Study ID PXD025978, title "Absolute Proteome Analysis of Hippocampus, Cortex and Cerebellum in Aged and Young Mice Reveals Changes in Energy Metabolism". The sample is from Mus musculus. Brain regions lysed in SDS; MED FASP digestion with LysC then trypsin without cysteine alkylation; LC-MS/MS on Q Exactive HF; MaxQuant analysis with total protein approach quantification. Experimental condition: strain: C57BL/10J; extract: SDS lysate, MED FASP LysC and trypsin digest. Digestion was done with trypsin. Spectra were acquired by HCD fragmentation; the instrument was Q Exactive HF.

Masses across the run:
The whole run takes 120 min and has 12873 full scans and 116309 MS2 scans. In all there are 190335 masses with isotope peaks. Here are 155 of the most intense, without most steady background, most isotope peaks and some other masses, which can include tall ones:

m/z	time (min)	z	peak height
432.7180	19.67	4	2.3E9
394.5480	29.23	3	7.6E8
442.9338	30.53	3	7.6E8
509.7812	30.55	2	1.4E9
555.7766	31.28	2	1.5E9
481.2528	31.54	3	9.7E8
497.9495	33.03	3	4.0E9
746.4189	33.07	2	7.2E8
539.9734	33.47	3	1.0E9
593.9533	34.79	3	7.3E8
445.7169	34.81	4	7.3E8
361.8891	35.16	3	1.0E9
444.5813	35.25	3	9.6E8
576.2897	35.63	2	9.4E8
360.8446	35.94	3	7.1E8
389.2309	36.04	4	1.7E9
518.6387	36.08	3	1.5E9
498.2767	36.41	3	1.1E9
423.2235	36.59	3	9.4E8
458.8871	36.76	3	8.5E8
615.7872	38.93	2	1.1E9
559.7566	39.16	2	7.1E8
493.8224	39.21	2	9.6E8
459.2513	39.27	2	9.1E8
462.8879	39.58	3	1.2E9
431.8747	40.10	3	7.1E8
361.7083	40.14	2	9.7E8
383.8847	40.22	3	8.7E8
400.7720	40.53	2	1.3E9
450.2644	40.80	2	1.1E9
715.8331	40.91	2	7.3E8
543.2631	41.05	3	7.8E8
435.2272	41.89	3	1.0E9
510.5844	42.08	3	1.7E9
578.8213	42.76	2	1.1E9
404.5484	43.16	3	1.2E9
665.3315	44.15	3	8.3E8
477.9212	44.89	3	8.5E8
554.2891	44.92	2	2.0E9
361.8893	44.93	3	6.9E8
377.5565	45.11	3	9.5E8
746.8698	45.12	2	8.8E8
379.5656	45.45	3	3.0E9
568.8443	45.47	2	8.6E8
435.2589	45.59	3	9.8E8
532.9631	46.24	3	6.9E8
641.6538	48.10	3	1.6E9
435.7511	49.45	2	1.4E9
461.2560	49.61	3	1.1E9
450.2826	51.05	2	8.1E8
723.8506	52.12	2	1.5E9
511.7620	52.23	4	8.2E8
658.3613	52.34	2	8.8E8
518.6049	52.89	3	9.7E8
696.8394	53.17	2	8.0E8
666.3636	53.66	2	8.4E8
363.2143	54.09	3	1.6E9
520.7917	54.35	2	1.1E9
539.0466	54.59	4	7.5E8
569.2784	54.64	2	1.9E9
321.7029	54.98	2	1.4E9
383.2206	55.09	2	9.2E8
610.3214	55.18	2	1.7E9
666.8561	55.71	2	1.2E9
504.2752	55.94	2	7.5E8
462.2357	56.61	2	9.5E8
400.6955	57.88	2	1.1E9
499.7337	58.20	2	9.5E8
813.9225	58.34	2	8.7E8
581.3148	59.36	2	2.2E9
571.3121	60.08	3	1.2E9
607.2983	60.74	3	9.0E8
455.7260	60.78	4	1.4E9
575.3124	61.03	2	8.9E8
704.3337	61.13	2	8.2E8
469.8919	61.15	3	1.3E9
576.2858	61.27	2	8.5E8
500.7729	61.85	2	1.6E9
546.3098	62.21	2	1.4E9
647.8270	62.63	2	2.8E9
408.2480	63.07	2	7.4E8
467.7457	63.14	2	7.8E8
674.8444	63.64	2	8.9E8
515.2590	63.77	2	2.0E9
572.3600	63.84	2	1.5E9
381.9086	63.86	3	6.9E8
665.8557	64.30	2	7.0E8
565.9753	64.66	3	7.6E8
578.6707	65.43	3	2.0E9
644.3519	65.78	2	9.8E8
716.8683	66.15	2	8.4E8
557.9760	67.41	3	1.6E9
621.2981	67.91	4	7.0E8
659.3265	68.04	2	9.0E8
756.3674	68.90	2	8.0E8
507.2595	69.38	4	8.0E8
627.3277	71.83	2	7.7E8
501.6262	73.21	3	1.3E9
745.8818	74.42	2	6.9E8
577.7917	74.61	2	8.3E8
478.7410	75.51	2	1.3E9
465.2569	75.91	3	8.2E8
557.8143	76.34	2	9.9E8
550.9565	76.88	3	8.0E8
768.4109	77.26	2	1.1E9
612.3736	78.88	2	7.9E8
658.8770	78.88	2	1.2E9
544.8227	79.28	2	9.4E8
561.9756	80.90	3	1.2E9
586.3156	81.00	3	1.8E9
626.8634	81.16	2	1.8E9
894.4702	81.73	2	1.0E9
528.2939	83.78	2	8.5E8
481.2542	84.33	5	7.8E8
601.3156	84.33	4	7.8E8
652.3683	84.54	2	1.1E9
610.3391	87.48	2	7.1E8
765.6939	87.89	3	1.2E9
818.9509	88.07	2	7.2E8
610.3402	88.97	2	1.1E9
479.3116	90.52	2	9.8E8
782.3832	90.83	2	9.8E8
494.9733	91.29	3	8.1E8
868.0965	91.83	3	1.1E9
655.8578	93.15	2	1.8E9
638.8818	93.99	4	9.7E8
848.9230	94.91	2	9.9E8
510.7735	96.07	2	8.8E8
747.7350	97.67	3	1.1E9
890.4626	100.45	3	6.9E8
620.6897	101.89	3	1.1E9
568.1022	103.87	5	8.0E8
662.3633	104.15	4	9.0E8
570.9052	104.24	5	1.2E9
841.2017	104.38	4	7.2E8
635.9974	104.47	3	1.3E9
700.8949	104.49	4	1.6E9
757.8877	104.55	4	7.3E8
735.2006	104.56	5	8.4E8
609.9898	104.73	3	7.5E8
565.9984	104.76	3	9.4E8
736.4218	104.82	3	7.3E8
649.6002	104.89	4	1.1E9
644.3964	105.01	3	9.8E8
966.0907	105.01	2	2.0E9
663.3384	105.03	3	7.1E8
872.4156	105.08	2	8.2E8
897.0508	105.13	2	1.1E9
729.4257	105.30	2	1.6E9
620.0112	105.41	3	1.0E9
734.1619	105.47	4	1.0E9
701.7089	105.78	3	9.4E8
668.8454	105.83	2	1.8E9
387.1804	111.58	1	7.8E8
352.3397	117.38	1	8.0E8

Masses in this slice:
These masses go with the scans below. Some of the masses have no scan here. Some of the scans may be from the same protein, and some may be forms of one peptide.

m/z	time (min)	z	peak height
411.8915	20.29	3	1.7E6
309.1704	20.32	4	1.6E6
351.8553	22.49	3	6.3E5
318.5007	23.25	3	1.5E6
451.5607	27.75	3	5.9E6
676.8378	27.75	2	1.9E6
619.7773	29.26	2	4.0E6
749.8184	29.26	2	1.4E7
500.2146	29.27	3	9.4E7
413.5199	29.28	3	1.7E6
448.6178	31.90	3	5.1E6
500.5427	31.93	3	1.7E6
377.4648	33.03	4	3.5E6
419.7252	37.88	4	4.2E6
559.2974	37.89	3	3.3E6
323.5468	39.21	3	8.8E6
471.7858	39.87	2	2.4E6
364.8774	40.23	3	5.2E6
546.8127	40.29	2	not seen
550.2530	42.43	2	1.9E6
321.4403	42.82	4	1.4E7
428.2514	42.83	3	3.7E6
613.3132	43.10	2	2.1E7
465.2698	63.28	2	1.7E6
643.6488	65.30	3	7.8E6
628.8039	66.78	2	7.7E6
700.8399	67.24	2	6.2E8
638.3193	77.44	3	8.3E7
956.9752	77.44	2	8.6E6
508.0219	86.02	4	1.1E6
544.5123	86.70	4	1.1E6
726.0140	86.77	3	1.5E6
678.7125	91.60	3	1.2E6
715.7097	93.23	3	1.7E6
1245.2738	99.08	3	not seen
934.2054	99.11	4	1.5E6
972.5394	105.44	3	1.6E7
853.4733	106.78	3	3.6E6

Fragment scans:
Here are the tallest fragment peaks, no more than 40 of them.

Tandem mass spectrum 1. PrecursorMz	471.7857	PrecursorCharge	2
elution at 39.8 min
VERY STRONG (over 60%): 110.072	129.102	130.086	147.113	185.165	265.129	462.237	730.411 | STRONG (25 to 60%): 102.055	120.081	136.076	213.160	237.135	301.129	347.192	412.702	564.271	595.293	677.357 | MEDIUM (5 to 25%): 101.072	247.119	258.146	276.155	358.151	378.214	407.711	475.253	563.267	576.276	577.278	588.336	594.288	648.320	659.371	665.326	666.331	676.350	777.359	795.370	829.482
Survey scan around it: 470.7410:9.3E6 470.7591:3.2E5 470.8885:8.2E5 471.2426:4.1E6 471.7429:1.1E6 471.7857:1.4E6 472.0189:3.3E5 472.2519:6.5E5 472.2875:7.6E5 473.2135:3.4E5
Peptide matches:
1. IVAAIQAEK 99%
Interpreted peaks: 101.072 = imm. Q; 102.055 = imm. E; 129.102 = y1-H2O; 130.086 = y1-NH3; 147.113 = y1; 185.165 = a2; 213.160 = b2; 258.146 = y2-H2O; 276.155 = y2; 347.192 = y3; 475.253 = y4; 588.336 = y5; 659.371 = y6; 730.411 = y7; 829.482 = y8

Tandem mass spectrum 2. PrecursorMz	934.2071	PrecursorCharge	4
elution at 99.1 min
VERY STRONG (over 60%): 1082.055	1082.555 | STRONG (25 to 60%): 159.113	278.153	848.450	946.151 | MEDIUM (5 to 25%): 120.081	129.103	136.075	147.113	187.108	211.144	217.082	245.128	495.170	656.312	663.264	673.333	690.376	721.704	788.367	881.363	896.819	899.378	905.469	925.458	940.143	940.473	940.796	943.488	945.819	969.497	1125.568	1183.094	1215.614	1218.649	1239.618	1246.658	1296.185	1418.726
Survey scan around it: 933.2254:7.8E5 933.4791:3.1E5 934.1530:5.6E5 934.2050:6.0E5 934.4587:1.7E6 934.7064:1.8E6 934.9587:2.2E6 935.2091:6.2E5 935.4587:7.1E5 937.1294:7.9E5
Peptide matches:
1. SVTDYDFAPFLNNSPQQNPAAQLPARQQEIDMK 90%
Interpreted peaks: 120.081 = imm. F; 129.103 = y1-H2O; 136.075 = imm. Y; 147.113 = y1; 159.113 = a2; 187.108 = b2; 211.144 = internal LP; 217.082 = internal TD; 245.128 = internal PF; 278.153 = y2; 495.170 = internal TDYD; 663.264 = b6-H2O; 673.333 = internal PFLNNS; 721.704 = y19+++; 848.450 = y15++; 881.363 = b8-H2O; 899.378 = b8; 905.469 = y16++; 945.819 = y25+++; 969.497 = y17++; 1082.055 = y19++; 1082.555 = y19++ isotope; 1125.568 = y20++; 1215.614 = y10; 1239.618 = y22++

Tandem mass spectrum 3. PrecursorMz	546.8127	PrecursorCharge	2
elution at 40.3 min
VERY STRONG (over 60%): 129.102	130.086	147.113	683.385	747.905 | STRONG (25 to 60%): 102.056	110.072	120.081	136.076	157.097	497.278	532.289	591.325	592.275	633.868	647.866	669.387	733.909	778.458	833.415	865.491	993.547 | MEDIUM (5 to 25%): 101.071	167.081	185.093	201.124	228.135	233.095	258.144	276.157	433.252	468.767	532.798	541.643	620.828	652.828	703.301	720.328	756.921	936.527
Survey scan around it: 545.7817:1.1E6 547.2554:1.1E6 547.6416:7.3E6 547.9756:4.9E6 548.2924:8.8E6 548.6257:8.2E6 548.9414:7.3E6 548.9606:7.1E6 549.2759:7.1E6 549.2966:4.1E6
Peptide matches:
1. VGASGSFRLAK 99%
Interpreted peaks: 120.081 = imm. F; 129.102 = a2; 130.086 = y1-NH3; 147.113 = y1; 157.097 = b2; 201.124 = y2-NH3; 228.135 = b3; 433.252 = y8++; 468.767 = y9++; 497.278 = y10++; 778.458 = y7; 865.491 = y8; 936.527 = y9; 993.547 = y10

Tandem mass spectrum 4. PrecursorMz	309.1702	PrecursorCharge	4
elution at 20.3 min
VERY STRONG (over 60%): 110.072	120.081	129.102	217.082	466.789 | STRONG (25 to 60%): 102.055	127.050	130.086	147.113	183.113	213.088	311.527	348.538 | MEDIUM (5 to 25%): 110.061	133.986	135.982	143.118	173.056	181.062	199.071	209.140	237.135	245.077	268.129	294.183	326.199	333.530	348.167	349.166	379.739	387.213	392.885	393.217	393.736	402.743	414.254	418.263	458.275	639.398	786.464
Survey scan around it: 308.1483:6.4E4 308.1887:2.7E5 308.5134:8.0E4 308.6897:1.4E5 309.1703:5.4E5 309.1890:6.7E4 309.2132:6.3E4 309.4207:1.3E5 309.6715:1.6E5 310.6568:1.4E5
Peptide matches:
1. GDEPKRSVAFK 99%
Interpreted peaks: 102.055 = imm. E; 120.081 = imm. F; 129.102 = y1-H2O; 130.086 = y1-NH3; 147.113 = y1; 173.056 = b2; 183.113 = y3++; 217.082 = internal DE-CO; 245.077 = internal DE; 294.183 = y2; 311.527 = y8+++; 392.885 = y10+++; 393.217 = y10+++ isotope; 418.263 = y7++; 458.275 = y8-NH3++; 466.789 = y8++; 639.398 = internal PKRSVA

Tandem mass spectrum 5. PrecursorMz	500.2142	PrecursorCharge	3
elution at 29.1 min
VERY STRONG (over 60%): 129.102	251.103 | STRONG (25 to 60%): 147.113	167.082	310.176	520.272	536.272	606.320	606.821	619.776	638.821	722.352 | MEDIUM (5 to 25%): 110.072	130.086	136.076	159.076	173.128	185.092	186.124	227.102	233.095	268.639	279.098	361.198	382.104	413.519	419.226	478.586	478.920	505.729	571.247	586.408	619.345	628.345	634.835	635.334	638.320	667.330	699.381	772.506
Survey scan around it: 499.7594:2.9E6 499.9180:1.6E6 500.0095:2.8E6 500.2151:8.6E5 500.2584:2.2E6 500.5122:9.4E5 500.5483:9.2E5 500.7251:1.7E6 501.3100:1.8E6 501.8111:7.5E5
Peptide matches:
1. EMPMCRQTGNTCK 90%
Interpreted peaks: 129.102 = y1-H2O; 130.086 = y1-NH3; 147.113 = y1; 167.082 = y3-H2O++; 233.095 = a2; 413.519 = y11+++; 505.729 = y9++; 571.247 = y10++; 619.776 = y11++
Probable co-eluting peptide: DYCVTANSK/2 at m/z 500.72, with 279.098 = b2; 382.104 = b3; 419.226 = y4; 520.272 = y5; 619.345 = y6; 722.352 = y7

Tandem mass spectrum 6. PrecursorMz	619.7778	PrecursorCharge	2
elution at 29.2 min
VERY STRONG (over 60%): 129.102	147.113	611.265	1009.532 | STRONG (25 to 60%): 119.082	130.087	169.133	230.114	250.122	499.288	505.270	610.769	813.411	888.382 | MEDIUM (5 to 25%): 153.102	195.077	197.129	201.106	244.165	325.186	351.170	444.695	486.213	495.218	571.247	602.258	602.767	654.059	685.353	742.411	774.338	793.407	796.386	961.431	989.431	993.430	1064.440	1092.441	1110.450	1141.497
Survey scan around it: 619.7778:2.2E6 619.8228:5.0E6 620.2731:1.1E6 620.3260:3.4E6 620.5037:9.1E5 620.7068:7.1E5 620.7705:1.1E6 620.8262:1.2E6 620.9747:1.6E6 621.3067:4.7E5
Peptide matches:
1. PMCRQTGNTCK 99%
Interpreted peaks: 129.102 = y1-H2O; 130.087 = y1-NH3; 147.113 = y1; 201.106 = a2; 230.114 = internal QT; 250.122 = y2; 351.170 = y3; 444.695 = b8++; 486.213 = b9-H2O++; 495.218 = b9++; 571.247 = y10++; 610.769 = precursor-H2O++; 611.265 = precursor-NH3++; 774.338 = b7; 888.382 = b8; 961.431 = a9; 989.431 = b9; 993.430 = y9-NH3; 1064.440 = a10; 1092.441 = b10; 1141.497 = y10

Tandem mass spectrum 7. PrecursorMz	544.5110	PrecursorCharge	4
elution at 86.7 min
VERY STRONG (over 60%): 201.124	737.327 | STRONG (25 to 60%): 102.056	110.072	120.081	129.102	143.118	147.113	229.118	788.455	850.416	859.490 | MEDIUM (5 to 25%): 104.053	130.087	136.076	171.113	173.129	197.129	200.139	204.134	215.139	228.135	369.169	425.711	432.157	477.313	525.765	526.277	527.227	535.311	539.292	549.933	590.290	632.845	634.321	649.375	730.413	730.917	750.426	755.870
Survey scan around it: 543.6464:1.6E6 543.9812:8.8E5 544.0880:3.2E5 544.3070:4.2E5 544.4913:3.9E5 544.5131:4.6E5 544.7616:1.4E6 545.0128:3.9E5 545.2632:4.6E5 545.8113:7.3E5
Peptide matches:
1. NNDALHMSLESLICESRDK 90%
Interpreted peaks: 102.056 = imm. E; 104.053 = imm. M; 110.072 = imm. H; 129.102 = y1-H2O; 130.087 = y1-NH3; 147.113 = y1; 369.169 = y6++; 425.711 = y7++; 525.765 = y9++; 549.933 = y14+++; 590.290 = y10++; 634.321 = y5; 737.327 = y6; 755.870 = y13++; 850.416 = y7

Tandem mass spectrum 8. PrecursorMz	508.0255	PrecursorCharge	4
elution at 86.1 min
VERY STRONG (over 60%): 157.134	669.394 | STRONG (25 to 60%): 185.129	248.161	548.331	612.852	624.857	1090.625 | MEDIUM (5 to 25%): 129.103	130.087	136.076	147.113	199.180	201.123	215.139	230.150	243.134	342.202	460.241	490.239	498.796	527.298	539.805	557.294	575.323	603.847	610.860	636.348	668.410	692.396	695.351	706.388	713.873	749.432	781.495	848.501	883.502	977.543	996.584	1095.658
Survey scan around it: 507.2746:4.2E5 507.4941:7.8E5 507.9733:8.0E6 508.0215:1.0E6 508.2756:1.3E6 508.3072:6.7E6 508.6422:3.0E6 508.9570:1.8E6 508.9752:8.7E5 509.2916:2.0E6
Peptide matches:
1. RGAEILPRQFEEIWER 90%
Interpreted peaks: 490.239 = y3; 527.298 = b5; 695.351 = y10++; 713.873 = b12++
Probable co-eluting peptide: ALLEVLGRLPPDTK/3 at m/z 507.97, with 147.113 = y1; 185.129 = b2; 248.161 = y2; 460.241 = y4; 557.294 = y5; 883.502 = y8; 996.584 = y9; 1095.658 = y10

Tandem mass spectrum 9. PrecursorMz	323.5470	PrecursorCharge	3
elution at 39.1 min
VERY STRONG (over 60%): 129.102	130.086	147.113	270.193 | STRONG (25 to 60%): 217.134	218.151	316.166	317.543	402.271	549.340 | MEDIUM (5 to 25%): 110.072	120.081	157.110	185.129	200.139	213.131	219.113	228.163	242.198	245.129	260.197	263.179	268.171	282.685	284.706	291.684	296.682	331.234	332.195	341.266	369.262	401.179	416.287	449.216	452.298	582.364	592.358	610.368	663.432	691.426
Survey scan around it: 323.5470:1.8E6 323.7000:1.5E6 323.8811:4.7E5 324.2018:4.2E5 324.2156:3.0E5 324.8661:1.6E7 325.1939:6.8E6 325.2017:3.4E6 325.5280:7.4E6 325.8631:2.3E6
Peptide matches:
1. RLVT(-18.01)TGVLK 55%
2. RLVTT(-18.01)GVLK 35%
The peaks do not settle the modification site.
Interpreted peaks (first sequence): 129.102 = y1-H2O; 130.086 = y1-NH3; 147.113 = y1; 242.198 = a2; 260.197 = y2; 268.171 = b5-H2O++; 270.193 = b2; 291.684 = y6-H2O++; 296.682 = b6-H2O++; 317.543 = precursor-H2O+++; 341.266 = a3; 369.262 = b3; 416.287 = y4; 452.298 = b4; 582.364 = y6-H2O; 592.358 = b6-H2O; 610.368 = b6; 691.426 = b7-H2O

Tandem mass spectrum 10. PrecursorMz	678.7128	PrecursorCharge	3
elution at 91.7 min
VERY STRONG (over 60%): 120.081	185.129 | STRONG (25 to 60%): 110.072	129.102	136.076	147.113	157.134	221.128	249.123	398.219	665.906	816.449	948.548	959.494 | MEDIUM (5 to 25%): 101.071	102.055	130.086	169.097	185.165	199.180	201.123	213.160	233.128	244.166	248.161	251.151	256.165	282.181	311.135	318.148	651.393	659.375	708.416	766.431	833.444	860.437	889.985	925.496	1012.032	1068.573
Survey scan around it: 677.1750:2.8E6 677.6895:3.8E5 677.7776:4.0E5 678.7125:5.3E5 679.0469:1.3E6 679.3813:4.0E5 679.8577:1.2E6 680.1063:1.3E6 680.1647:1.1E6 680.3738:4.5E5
Peptide matches:
1. IAAFTDVGNSLAHVQHLLK 90%
Interpreted peaks: 101.071 = imm. Q; 110.072 = imm. H; 120.081 = imm. F; 129.102 = y1-H2O; 130.086 = y1-NH3; 147.113 = y1; 157.134 = a2; 185.129 = b2; 256.165 = b3; 708.416 = y13++; 816.449 = y15++; 889.985 = y16++; 925.496 = y17++

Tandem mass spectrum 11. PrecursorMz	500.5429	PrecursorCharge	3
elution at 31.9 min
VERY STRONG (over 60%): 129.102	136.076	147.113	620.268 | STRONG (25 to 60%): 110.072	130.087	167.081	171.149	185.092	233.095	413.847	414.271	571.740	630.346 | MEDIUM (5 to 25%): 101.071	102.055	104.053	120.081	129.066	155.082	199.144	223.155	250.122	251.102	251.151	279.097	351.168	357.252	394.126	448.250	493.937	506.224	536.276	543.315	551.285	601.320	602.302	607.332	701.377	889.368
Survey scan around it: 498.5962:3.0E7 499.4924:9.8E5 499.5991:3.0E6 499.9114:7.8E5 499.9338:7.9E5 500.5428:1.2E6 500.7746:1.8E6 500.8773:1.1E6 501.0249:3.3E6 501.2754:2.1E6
Compared with scan 5, this peptide measures about 0.99 Da heavier. The peaks in common include that scan's y1. Moved by the same mass, divided by the ion's charge: scan 5's y9++ to 506.224, y10++ to 571.740, y11++ to 620.268, y11+++ to 413.847.
Peptide matches:
1. EMPMCRQTGN(+0.98)TCK 85%
2. EMPMCRQ(+0.98)TGNTCK 10%
The peaks do not settle the modification site.
Interpreted peaks (first sequence): 101.071 = imm. Q; 102.055 = a1; 104.053 = imm. M; 129.102 = y1-H2O; 130.087 = y1-NH3; 147.113 = y1; 167.081 = y3-H2O++; 233.095 = a2; 250.122 = y2; 351.168 = y3; 413.847 = y11+++; 506.224 = y9++; 571.740 = y10++; 620.268 = y11++

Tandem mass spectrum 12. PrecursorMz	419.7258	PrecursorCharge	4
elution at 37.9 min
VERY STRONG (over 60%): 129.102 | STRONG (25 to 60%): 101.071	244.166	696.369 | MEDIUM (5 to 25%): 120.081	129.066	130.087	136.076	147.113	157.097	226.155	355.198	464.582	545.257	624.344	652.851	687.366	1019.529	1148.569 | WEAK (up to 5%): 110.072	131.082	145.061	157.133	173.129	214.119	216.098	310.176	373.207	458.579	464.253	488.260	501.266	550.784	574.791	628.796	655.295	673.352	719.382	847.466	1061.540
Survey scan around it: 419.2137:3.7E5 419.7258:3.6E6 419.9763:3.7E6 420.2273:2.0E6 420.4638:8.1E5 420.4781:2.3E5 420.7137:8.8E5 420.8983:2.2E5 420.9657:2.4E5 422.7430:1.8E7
Peptide matches:
1. GVGASGSFRLAKGDEPK 99%
Interpreted peaks: 101.071 = internal GA-CO; 120.081 = imm. F; 129.066 = internal GA; 129.102 = a2; 130.087 = y1-NH3; 145.061 = internal SG; 147.113 = y1; 157.097 = b2; 214.119 = b3; 216.098 = internal GAS; 226.155 = y2-H2O; 244.166 = y2; 355.198 = y3-H2O; 373.207 = y3; 464.582 = y13+++; 488.260 = y14+++; 545.257 = y5; 624.344 = y11++; 652.851 = y12++; 673.352 = y6; 687.366 = y13-H2O++; 696.369 = y13++

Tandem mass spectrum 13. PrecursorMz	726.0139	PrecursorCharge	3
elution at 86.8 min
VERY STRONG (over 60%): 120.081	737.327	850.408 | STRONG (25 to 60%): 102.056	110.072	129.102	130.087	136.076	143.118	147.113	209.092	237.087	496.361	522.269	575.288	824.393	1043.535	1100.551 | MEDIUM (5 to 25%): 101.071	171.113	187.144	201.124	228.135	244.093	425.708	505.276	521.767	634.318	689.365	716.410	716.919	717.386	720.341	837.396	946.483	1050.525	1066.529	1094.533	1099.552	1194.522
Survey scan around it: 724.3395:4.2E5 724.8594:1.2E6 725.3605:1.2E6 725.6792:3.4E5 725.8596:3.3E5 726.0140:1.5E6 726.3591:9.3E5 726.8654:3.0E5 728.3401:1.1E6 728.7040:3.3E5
Peptide matches:
1. NNDALHMSLESLICESRDK at M+1 90%
Interpreted peaks: 102.056 = imm. E; 110.072 = imm. H; 129.102 = y1-H2O; 130.087 = y1-NH3; 147.113 = y1; 425.708 = y7++; 505.276 = y4; 634.318 = y5; 737.327 = y6; 824.393 = y14++; 850.408 = y7; 1050.525 = y9; 1194.522 = b11-H2O

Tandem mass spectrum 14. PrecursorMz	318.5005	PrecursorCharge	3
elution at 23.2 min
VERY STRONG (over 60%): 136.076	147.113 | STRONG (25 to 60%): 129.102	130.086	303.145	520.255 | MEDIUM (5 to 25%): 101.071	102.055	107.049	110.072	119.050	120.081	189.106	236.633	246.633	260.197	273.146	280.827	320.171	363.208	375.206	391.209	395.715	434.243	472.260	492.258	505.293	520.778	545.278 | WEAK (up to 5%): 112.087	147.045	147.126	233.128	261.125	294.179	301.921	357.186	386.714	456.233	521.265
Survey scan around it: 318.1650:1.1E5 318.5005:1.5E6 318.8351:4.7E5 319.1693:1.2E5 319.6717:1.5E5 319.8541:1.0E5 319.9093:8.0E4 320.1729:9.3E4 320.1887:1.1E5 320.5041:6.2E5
Peptide matches:
1. YRAEACIK 99%
Interpreted peaks: 102.055 = imm. E; 112.087 = imm. R-NH3; 129.102 = y1-H2O; 130.086 = y1-NH3; 136.076 = imm. Y; 147.113 = y1; 260.197 = y2; 303.145 = b2-NH3; 320.171 = b2; 357.186 = internal RAE; 363.208 = y3; 386.714 = y7-H2O++; 391.209 = b3; 395.715 = y7++; 434.243 = y4; 492.258 = a4; 520.255 = b4; 545.278 = y5-H2O

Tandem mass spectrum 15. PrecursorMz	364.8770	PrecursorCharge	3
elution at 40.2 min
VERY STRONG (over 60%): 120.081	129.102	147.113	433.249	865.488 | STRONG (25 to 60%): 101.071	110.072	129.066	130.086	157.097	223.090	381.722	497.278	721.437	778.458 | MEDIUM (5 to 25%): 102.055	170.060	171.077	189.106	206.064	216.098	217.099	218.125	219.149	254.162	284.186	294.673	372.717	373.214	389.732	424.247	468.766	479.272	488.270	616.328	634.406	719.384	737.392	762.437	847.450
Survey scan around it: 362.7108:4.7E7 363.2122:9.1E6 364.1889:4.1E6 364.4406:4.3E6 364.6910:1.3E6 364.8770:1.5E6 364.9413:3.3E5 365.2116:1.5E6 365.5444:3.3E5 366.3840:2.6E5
Same neutral mass as scan 3, in a different charge state and at about the same time. The peaks in common include that scan's b2, y1, y7, y8, y8++, y9++ and y10++.
Peptide matches:
1. VGASGSFRLAK 99%
Interpreted peaks: 101.071 = internal GA-CO; 120.081 = imm. F; 129.066 = internal GA; 129.102 = a2; 130.086 = y1-NH3; 147.113 = y1; 157.097 = b2; 216.098 = internal GAS; 389.732 = y7++; 424.247 = y8-H2O++; 433.249 = y8++; 468.766 = y9++; 488.270 = y10-H2O++; 497.278 = y10++; 634.406 = y5; 721.437 = y6; 778.458 = y7; 865.488 = y8

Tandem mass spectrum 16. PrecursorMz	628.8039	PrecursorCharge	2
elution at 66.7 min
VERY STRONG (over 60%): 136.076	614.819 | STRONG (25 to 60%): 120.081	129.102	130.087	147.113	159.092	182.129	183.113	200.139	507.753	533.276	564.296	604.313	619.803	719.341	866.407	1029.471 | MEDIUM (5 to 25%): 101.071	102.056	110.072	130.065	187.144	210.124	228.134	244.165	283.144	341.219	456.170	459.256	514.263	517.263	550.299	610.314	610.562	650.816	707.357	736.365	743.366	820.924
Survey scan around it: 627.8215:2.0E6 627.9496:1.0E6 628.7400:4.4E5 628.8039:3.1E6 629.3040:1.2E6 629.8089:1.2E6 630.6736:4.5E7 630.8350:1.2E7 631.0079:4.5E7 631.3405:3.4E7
Peptide matches:
1. QVYFDAPSCVK 99%
Interpreted peaks: 101.071 = a1; 120.081 = imm. F; 129.102 = y1-H2O; 130.087 = y1-NH3; 136.076 = imm. Y; 147.113 = y1; 200.139 = a2; 210.124 = b2-H2O; 228.134 = b2; 533.276 = y5; 604.313 = y6; 619.803 = precursor-H2O++; 719.341 = y7; 866.407 = y8; 1029.471 = y9

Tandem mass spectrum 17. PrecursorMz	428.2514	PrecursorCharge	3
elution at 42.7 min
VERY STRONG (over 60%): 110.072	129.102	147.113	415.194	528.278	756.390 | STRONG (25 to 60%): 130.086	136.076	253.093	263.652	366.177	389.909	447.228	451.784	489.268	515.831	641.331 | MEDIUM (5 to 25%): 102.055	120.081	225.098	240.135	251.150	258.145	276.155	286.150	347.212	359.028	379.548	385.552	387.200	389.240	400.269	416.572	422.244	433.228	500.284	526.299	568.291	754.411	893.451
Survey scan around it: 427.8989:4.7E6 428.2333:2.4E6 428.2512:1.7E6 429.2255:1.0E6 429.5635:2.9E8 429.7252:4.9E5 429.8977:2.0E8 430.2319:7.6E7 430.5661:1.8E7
Peptide matches:
1. DHFRLTIPRK 90%
Interpreted peaks: 110.072 = imm. H; 120.081 = imm. F; 129.102 = y1-H2O; 130.086 = y1-NH3; 147.113 = y1; 225.098 = a2; 253.093 = b2; 389.909 = y9+++; 400.269 = y3; 422.244 = precursor-H2O+++; 515.831 = y8++
Probable co-eluting peptide: REELLDHLEK/3 at m/z 427.90, with 276.155 = y2; 286.150 = b2; 389.240 = y3; 415.194 = b3; 526.299 = y4; 528.278 = b4; 754.411 = y6; 756.390 = b6; 893.451 = b7

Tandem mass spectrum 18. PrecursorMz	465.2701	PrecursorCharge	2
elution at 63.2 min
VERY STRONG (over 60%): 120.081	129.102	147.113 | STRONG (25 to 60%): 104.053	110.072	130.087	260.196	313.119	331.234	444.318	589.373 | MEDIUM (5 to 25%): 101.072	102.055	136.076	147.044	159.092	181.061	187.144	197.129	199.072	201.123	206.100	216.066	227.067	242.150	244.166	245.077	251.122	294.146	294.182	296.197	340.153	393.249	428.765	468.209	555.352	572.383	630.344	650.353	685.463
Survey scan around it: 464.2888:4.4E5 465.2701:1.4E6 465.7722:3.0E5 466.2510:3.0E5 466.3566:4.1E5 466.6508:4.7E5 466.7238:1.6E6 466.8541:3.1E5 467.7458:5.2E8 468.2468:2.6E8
Peptide matches:
1. EDLQLALK 99%
Interpreted peaks: 101.072 = imm. Q; 102.055 = a1; 129.102 = y1-H2O; 130.087 = y1-NH3; 147.113 = y1; 227.067 = b2-H2O; 245.077 = b2; 260.196 = y2; 331.234 = y3; 340.153 = b3-H2O; 444.318 = y4; 468.209 = b4-H2O; 555.352 = y5-NH3; 572.383 = y5; 685.463 = y6

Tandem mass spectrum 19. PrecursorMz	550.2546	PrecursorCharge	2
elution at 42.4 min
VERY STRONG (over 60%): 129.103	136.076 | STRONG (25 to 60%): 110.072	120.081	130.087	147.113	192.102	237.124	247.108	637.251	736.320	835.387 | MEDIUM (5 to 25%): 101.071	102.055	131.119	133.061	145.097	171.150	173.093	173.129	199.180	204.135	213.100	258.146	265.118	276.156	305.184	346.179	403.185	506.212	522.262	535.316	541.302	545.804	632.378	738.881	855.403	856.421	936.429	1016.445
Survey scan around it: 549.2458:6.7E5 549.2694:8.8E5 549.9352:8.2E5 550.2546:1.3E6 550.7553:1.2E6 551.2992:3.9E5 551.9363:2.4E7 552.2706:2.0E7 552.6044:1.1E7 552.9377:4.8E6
Peptide matches:
1. YTVVMDDEK 99%
Interpreted peaks: 102.055 = imm. E; 129.103 = y1-H2O; 130.087 = y1-NH3; 136.076 = imm. Y; 147.113 = y1; 237.124 = a2; 247.108 = b2-H2O; 258.146 = y2-H2O; 265.118 = b2; 276.156 = y2; 346.179 = b3-H2O; 506.212 = y4; 637.251 = y5; 736.320 = y6; 835.387 = y7; 936.429 = y8

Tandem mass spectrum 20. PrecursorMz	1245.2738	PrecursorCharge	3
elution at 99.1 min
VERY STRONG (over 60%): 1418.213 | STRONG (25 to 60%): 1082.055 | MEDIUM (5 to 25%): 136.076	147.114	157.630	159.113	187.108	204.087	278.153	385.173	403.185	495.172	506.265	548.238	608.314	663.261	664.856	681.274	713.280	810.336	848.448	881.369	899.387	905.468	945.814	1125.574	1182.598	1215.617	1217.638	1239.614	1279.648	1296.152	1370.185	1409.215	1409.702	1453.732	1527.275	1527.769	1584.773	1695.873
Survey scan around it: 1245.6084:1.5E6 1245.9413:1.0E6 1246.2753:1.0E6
Same neutral mass as scan 2, at another charge and at about the same time. Shared peaks include that scan's y1, y2, y10, y15++, y16++, y19++, y20++ and y22++.
Peptide matches:
1. SVTDYDFAPFLNNSPQQNPAAQLPARQQEIDMK 99%
Interpreted peaks: 136.076 = imm. Y; 147.114 = y1; 159.113 = a2; 187.108 = b2; 278.153 = y2; 385.173 = b4-H2O; 403.185 = b4; 495.172 = internal TDYD; 506.265 = y4; 548.238 = b5-H2O; 608.314 = y10++; 663.261 = b6-H2O; 664.856 = y11++; 681.274 = b6; 810.336 = b7-H2O; 848.448 = y15++; 881.369 = b8-H2O; 899.387 = b8; 905.468 = y16++; 1082.055 = y19++; 1125.574 = y20++; 1182.598 = y21++; 1215.617 = y10; 1239.614 = y22++; 1296.152 = y23++; 1409.215 = y25-H2O++; 1409.702 = y25-NH3++; 1418.213 = y25++; 1453.732 = y26++; 1527.275 = y27++; 1527.769 = y27++ isotope; 1584.773 = y28++; 1695.873 = y15

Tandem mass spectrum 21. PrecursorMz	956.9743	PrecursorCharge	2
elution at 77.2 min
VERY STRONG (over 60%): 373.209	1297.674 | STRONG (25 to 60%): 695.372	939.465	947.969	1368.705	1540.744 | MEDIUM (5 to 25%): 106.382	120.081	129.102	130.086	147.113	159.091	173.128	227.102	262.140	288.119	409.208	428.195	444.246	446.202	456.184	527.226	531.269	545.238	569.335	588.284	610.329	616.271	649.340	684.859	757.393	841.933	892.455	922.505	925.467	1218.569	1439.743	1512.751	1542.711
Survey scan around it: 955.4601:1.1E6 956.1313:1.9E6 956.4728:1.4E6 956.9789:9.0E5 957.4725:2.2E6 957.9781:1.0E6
Peptide matches:
1. ETGWAAPFMRAPPGAPEK 99%
Interpreted peaks: 120.081 = imm. F; 129.102 = y1-H2O; 130.086 = y1-NH3; 147.113 = y1; 159.091 = imm. W; 227.102 = internal PE; 288.119 = b3; 373.209 = y3; 444.246 = y4; 456.184 = b4-H2O; 527.226 = b5-H2O; 545.238 = b5; 616.271 = b6; 649.340 = y12++; 684.859 = y13++; 695.372 = y7; 841.933 = y16++; 892.455 = y17++; 922.505 = y9; 947.969 = precursor-H2O++; 1218.569 = b11; 1297.674 = y12; 1368.705 = y13; 1439.743 = y14; 1512.751 = a15; 1540.744 = b15

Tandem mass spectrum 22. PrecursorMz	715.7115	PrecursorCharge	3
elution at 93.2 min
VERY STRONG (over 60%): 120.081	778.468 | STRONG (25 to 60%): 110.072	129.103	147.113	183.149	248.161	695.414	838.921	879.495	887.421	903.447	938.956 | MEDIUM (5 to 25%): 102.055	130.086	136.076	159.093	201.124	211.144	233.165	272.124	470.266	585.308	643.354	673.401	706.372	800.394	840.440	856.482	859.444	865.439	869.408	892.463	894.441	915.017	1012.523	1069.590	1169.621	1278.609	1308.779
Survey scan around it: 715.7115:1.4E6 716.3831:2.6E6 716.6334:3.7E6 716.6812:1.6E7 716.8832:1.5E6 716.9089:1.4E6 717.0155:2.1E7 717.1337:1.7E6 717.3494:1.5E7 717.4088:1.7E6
Peptide matches:
1. TDPLSLEGYVSSSLPKPPEK at M+1 90%
Interpreted peaks: 102.055 = imm. E; 129.103 = y1-H2O; 130.086 = y1-NH3; 136.076 = imm. Y; 147.113 = y1; 470.266 = y4; 643.354 = y18+++; 695.414 = y6; 859.444 = y16++; 1069.590 = y10

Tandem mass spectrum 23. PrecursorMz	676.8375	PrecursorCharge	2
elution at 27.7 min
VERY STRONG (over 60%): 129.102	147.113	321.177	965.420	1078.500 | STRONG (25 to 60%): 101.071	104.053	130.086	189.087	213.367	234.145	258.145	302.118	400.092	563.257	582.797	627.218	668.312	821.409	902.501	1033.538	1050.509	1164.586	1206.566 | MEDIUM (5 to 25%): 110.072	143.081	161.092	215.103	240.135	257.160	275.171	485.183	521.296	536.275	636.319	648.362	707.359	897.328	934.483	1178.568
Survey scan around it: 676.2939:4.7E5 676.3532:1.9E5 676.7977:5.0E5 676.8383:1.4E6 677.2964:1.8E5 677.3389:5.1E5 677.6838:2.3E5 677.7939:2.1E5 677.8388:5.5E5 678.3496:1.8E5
Peptide matches:
1. STMMTREQIQK 99%
Interpreted peaks: 101.071 = imm. Q; 104.053 = imm. M; 129.102 = y1-H2O; 130.086 = y1-NH3; 147.113 = y1; 161.092 = a2; 189.087 = b2; 257.160 = y2-H2O; 258.145 = y2-NH3; 275.171 = y2; 302.118 = b3-H2O; 582.797 = y9++; 902.501 = y7; 965.420 = b8; 1033.538 = y8; 1050.509 = a9; 1078.500 = b9; 1164.586 = y9; 1178.568 = a10; 1206.566 = b10

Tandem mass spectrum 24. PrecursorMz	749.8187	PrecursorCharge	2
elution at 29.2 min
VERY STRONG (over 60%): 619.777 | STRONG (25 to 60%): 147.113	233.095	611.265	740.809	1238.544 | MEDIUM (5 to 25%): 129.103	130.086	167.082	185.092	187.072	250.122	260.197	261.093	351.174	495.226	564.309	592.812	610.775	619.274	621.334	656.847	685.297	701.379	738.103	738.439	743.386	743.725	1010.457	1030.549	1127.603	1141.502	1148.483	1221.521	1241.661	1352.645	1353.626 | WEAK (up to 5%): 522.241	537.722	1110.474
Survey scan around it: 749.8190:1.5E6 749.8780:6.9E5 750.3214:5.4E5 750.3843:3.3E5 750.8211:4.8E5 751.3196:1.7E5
Compared with scan 11, this peptide measures about 0.98 Da lighter. The peaks in common include scan 11's y1, y2 and y3. Moved by the same mass, divided by the ion's charge: that scan's y11++ to 619.777.
Peptide matches:
1. EMPMCRQTGNTCK 99%
Interpreted peaks: 129.103 = y1-H2O; 130.086 = y1-NH3; 147.113 = y1; 233.095 = a2; 250.122 = y2; 261.093 = b2; 351.174 = y3; 522.241 = y5; 610.775 = y11-H2O++; 611.265 = y11-NH3++; 619.777 = y11++; 685.297 = y12++; 740.809 = precursor-H2O++; 1010.457 = y9; 1141.502 = y10; 1148.483 = b10; 1221.521 = y11-NH3; 1238.544 = y11

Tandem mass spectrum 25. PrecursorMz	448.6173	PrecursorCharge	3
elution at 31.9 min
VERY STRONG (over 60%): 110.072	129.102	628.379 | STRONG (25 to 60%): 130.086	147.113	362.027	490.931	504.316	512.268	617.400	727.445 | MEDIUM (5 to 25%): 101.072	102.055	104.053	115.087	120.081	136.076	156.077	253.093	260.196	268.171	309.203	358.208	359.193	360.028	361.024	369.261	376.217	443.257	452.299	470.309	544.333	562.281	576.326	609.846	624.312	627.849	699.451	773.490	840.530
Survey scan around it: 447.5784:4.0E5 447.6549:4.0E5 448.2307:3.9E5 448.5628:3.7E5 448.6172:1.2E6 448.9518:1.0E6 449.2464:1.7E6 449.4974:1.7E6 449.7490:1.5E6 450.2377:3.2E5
Peptide matches:
1. RLVTTGVLKQTK 99%
Interpreted peaks: 101.072 = imm. Q; 129.102 = y1-H2O; 130.086 = y1-NH3; 147.113 = y1; 309.203 = y5++; 358.208 = y3-H2O; 359.193 = y3-NH3; 369.261 = b3; 376.217 = y3; 452.299 = b4-H2O; 470.309 = b4; 504.316 = y4; 617.400 = y5; 628.379 = b6; 699.451 = a7; 727.445 = b7; 773.490 = y7; 840.530 = b8

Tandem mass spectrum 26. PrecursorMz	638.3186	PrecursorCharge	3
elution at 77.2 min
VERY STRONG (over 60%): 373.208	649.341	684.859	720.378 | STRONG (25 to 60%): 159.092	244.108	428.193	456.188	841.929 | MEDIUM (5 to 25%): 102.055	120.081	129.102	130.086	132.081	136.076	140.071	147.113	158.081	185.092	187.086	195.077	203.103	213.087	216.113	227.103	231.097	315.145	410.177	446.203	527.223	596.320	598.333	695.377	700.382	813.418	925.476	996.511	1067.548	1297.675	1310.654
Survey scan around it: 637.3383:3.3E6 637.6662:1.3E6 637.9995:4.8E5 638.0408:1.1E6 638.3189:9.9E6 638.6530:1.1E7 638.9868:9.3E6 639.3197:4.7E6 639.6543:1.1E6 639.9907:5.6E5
Same neutral mass as scan 21, in a different charge state and at about the same time. Shared peaks include scan 21's y1, y3, y7, y12, y12++, y13++ and y16++.
Peptide matches:
1. ETGWAAPFMRAPPGAPEK 90%
Interpreted peaks: 102.055 = a1; 120.081 = imm. F; 129.102 = y1-H2O; 130.086 = y1-NH3; 147.113 = y1; 159.092 = imm. W; 203.103 = a2; 213.087 = b2-H2O; 216.113 = internal GW-CO; 227.103 = internal PE; 231.097 = b2; 244.108 = internal GW; 315.145 = internal GWA; 373.208 = y3; 456.188 = b4-H2O; 527.223 = b5-H2O; 649.341 = y12++; 684.859 = y13++; 695.377 = y7; 720.378 = y14++; 813.418 = y15++; 841.929 = y16++; 1297.675 = y12

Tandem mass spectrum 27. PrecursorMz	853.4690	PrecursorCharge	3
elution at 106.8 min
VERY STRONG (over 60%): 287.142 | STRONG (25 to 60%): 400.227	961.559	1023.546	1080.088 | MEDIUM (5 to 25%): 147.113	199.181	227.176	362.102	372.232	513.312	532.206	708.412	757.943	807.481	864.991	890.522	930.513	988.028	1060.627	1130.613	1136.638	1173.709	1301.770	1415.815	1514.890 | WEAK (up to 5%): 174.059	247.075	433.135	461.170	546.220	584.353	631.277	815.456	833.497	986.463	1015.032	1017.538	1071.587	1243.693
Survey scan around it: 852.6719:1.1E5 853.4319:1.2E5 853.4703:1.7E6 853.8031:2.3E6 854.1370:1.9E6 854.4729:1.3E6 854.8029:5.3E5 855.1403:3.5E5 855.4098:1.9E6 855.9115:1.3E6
Peptide matches:
1. (+42.01)-MLLLADMDVVNQLVAGGQFRVVK 99%
Interpreted peaks: 147.113 = y1; 174.059 = b1; 199.181 = internal LL-CO; 227.176 = internal LL; 247.075 = internal DM; 287.142 = b2; 362.102 = internal DMD; 372.232 = a3; 400.227 = b3; 461.170 = internal DMDV; 513.312 = b4; 584.353 = b5; 708.412 = y13++; 757.943 = y14++; 807.481 = y15++; 833.497 = y7; 864.991 = y16++; 890.522 = y8; 930.513 = y17++; 961.559 = y9; 988.028 = y18++; 1015.032 = y19-NH3++; 1023.546 = y19++; 1060.627 = y10; 1080.088 = y20++; 1136.638 = y21++; 1173.709 = y11; 1301.770 = y12; 1415.815 = y13; 1514.890 = y14

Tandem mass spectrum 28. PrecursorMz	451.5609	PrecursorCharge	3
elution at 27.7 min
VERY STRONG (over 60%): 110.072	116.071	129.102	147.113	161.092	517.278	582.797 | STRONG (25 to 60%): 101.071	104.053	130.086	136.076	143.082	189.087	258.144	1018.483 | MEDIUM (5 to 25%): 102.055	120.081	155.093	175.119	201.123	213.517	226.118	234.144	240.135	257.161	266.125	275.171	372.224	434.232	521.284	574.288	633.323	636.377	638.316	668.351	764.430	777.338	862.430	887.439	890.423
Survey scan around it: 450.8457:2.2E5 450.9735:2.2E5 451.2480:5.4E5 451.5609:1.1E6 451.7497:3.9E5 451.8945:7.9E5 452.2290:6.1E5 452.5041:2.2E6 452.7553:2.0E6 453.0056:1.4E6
The same neutral mass as scan 23, in a different charge state and at about the same time. The peaks in common include that scan's b2, y1, y2 and y9++.
Peptide matches:
1. STMMTREQIQK 99%
Interpreted peaks: 101.071 = imm. Q; 102.055 = imm. E; 104.053 = imm. M; 129.102 = y1-H2O; 130.086 = y1-NH3; 147.113 = y1; 161.092 = a2; 189.087 = b2; 257.161 = y2-H2O; 258.144 = y2-NH3; 275.171 = y2; 517.278 = y8++; 574.288 = y9-NH3++; 582.797 = y9++; 633.323 = y10++

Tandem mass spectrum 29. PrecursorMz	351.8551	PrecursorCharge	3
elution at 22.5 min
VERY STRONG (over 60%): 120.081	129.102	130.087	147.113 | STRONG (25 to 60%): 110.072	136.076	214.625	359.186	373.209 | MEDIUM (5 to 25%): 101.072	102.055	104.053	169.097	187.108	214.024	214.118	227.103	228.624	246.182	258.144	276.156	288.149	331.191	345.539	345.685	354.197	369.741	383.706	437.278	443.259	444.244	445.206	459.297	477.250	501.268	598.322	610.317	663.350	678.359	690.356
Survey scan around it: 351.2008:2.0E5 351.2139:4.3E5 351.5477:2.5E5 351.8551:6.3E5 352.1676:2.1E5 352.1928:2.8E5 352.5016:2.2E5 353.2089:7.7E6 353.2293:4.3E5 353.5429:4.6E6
Against scan 21, this peptide measures about 859.39 Da lighter. The peaks in common include that scan's y1, y3 and y4. Moved by the same mass: that scan's b11 to 359.186 (b3 here).
Peptide matches:
1. MRAPPGAPEK 99%
Interpreted peaks: 102.055 = imm. E; 104.053 = imm. M; 129.102 = y1-H2O; 130.087 = y1-NH3; 147.113 = y1; 169.097 = internal AP; 187.108 = y3++; 227.103 = internal PE; 228.624 = b4++; 258.144 = y2-H2O; 276.156 = y2; 288.149 = b2; 331.191 = a3; 359.186 = b3; 373.209 = y3; 383.706 = y8++; 444.244 = y4; 501.268 = y5; 598.322 = y6; 610.317 = b6; 663.350 = b7-H2O

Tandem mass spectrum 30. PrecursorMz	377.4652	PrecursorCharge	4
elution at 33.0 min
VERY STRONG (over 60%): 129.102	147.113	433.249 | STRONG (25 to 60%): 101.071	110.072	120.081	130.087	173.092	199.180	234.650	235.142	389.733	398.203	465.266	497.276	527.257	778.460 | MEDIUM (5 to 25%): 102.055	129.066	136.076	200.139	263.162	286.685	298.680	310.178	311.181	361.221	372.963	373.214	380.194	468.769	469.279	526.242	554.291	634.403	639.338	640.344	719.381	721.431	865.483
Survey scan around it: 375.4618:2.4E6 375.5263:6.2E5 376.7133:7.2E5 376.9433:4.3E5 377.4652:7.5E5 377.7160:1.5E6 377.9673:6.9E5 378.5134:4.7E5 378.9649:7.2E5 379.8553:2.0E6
Against scan 3, this peptide measures about 414.22 Da heavier. Shared peaks include that scan's y1, y7, y8, y8++, y9++ and y10++.
Peptide matches:
1. QTKGVGASGSFRLAK 99%
Interpreted peaks: 101.071 = a1; 120.081 = imm. F; 129.066 = internal GA; 129.102 = y1-H2O; 130.087 = y1-NH3; 147.113 = y1; 200.139 = y2-H2O; 361.221 = y6++; 372.963 = precursor-H2O++++; 373.214 = precursor-NH3++++; 389.733 = y7++; 398.203 = b4-NH3; 433.249 = y8++; 468.769 = y9++; 497.276 = y10++; 554.291 = b6-NH3; 634.403 = y5; 721.431 = y6; 778.460 = y7; 865.483 = y8

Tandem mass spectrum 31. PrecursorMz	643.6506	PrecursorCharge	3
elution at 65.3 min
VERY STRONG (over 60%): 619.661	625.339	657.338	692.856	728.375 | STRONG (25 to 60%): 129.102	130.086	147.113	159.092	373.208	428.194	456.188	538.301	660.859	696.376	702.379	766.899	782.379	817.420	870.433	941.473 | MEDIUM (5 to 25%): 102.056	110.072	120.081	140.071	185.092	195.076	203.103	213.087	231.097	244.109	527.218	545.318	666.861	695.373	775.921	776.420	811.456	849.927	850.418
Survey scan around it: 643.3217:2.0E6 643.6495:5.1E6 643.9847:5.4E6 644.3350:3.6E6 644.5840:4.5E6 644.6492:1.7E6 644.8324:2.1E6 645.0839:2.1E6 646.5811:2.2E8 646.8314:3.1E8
Relative to scan 21, the neutral mass is about 16.00 Da heavier. Recurring here: scan 21's y1, y3 and y7. Moved by the same mass, divided by the ion's charge: scan 21's y12++ to 657.338, y13++ to 692.856, y16++ to 849.927.
Peptide matches:
1. ETGWAAPFM(+15.99)RAPPGAPEK 90%
Interpreted peaks: 102.056 = a1; 120.081 = imm. F; 129.102 = y1-H2O; 130.086 = y1-NH3; 147.113 = y1; 159.092 = imm. W; 203.103 = a2; 213.087 = b2-H2O; 231.097 = b2; 244.109 = internal GW; 373.208 = y3; 456.188 = b4-H2O; 625.339 = y12-CH4SO++; 657.338 = y12++; 660.859 = y13-CH4SO++; 692.856 = y13++; 695.373 = y7; 696.376 = y14-CH4SO++; 728.375 = y14++; 849.927 = y16++

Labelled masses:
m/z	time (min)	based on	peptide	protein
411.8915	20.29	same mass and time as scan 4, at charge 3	GDEPKRSVAFK	H1-0
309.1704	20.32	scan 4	GDEPKRSVAFK	H1-0
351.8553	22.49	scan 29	MRAPPGAPEK	Syp
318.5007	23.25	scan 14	YRAEACIK	Myo6
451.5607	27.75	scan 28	STMMTREQIQK	Myo6
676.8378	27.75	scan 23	STMMTREQIQK	Myo6
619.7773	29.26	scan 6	PMCRQTGNTCK	Syp
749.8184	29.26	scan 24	EMPMCRQTGNTCK	Syp
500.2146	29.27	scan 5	EMPMCRQTGNTCK	Syp
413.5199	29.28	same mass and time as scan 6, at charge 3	PMCRQTGNTCK	Syp
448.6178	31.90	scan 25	RLVTTGVLKQTK	H1-0
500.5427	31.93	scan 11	EMPMCRQTGN(+0.98)TCK (site uncertain)	Syp
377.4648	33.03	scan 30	QTKGVGASGSFRLAK	H1-0
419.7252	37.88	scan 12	GVGASGSFRLAKGDEPK	H1-0
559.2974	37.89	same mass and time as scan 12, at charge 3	GVGASGSFRLAKGDEPK	H1-0
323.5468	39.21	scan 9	RLVT(-18.01)TGVLK (site uncertain)	H1-0
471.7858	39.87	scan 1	IVAAIQAEK	H1-0
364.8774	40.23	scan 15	VGASGSFRLAK	H1-0
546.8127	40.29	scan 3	VGASGSFRLAK	H1-0
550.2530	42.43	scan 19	YTVVMDDEK	Mcf2l
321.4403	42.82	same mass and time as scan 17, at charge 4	DHFRLTIPRK	Myo6
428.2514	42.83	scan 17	DHFRLTIPRK	Myo6
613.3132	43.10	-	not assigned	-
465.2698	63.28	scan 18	EDLQLALK	Mcf2l
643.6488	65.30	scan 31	ETGWAAPFM(+15.99)RAPPGAPEK	Syp
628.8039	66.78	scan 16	QVYFDAPSCVK	Syp
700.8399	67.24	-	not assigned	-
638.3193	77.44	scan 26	ETGWAAPFMRAPPGAPEK	Syp
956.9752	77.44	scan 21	ETGWAAPFMRAPPGAPEK	Syp
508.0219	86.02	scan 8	RGAEILPRQFEEIWER	Myo6
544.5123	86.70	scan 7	NNDALHMSLESLICESRDK	Myo6
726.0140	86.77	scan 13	NNDALHMSLESLICESRDK at M+1	Myo6
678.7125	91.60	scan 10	IAAFTDVGNSLAHVQHLLK	Mcf2l
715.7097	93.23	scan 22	TDPLSLEGYVSSSLPKPPEK at M+1	Mcf2l
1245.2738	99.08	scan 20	SVTDYDFAPFLNNSPQQNPAAQLPARQQEIDMK	Myo6
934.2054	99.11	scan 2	SVTDYDFAPFLNNSPQQNPAAQLPARQQEIDMK	Myo6
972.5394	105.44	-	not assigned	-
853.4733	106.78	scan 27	(+42.01)-MLLLADMDVVNQLVAGGQFRVVK	Syp

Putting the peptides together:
- Scans 1, 3, 4, 9, 12, 15, 25 and 30: 7 peptides of Histone H1.0 (H1-0, P10922). These scans cover residues 32-40 and 74-108 of its 194 residues.
- Scans 2, 7, 8, 13, 14, 17, 20, 23 and 28: 6 peptides of Unconventional myosin-VI (Myo6, Q64331). These scans cover residues 553-562, 597-615, 812-819, 887-897, 1110-1142 and 1217-1232 of its 1262 residues.
- Scans 5, 6, 11, 16, 21, 24, 26, 27, 29 and 31: 6 peptides of Synaptophysin (Syp, Q62277). These scans cover residues 1-23, 79-89, 180-192 and 226-243 of its 314 residues.
- Scans 10, 18, 19 and 22: 4 peptides of Guanine nucleotide exchange factor DBS (Mcf2l, Q64096). These scans cover residues 283-290, 374-392, 993-1012 and 1060-1068 of its 1149 residues.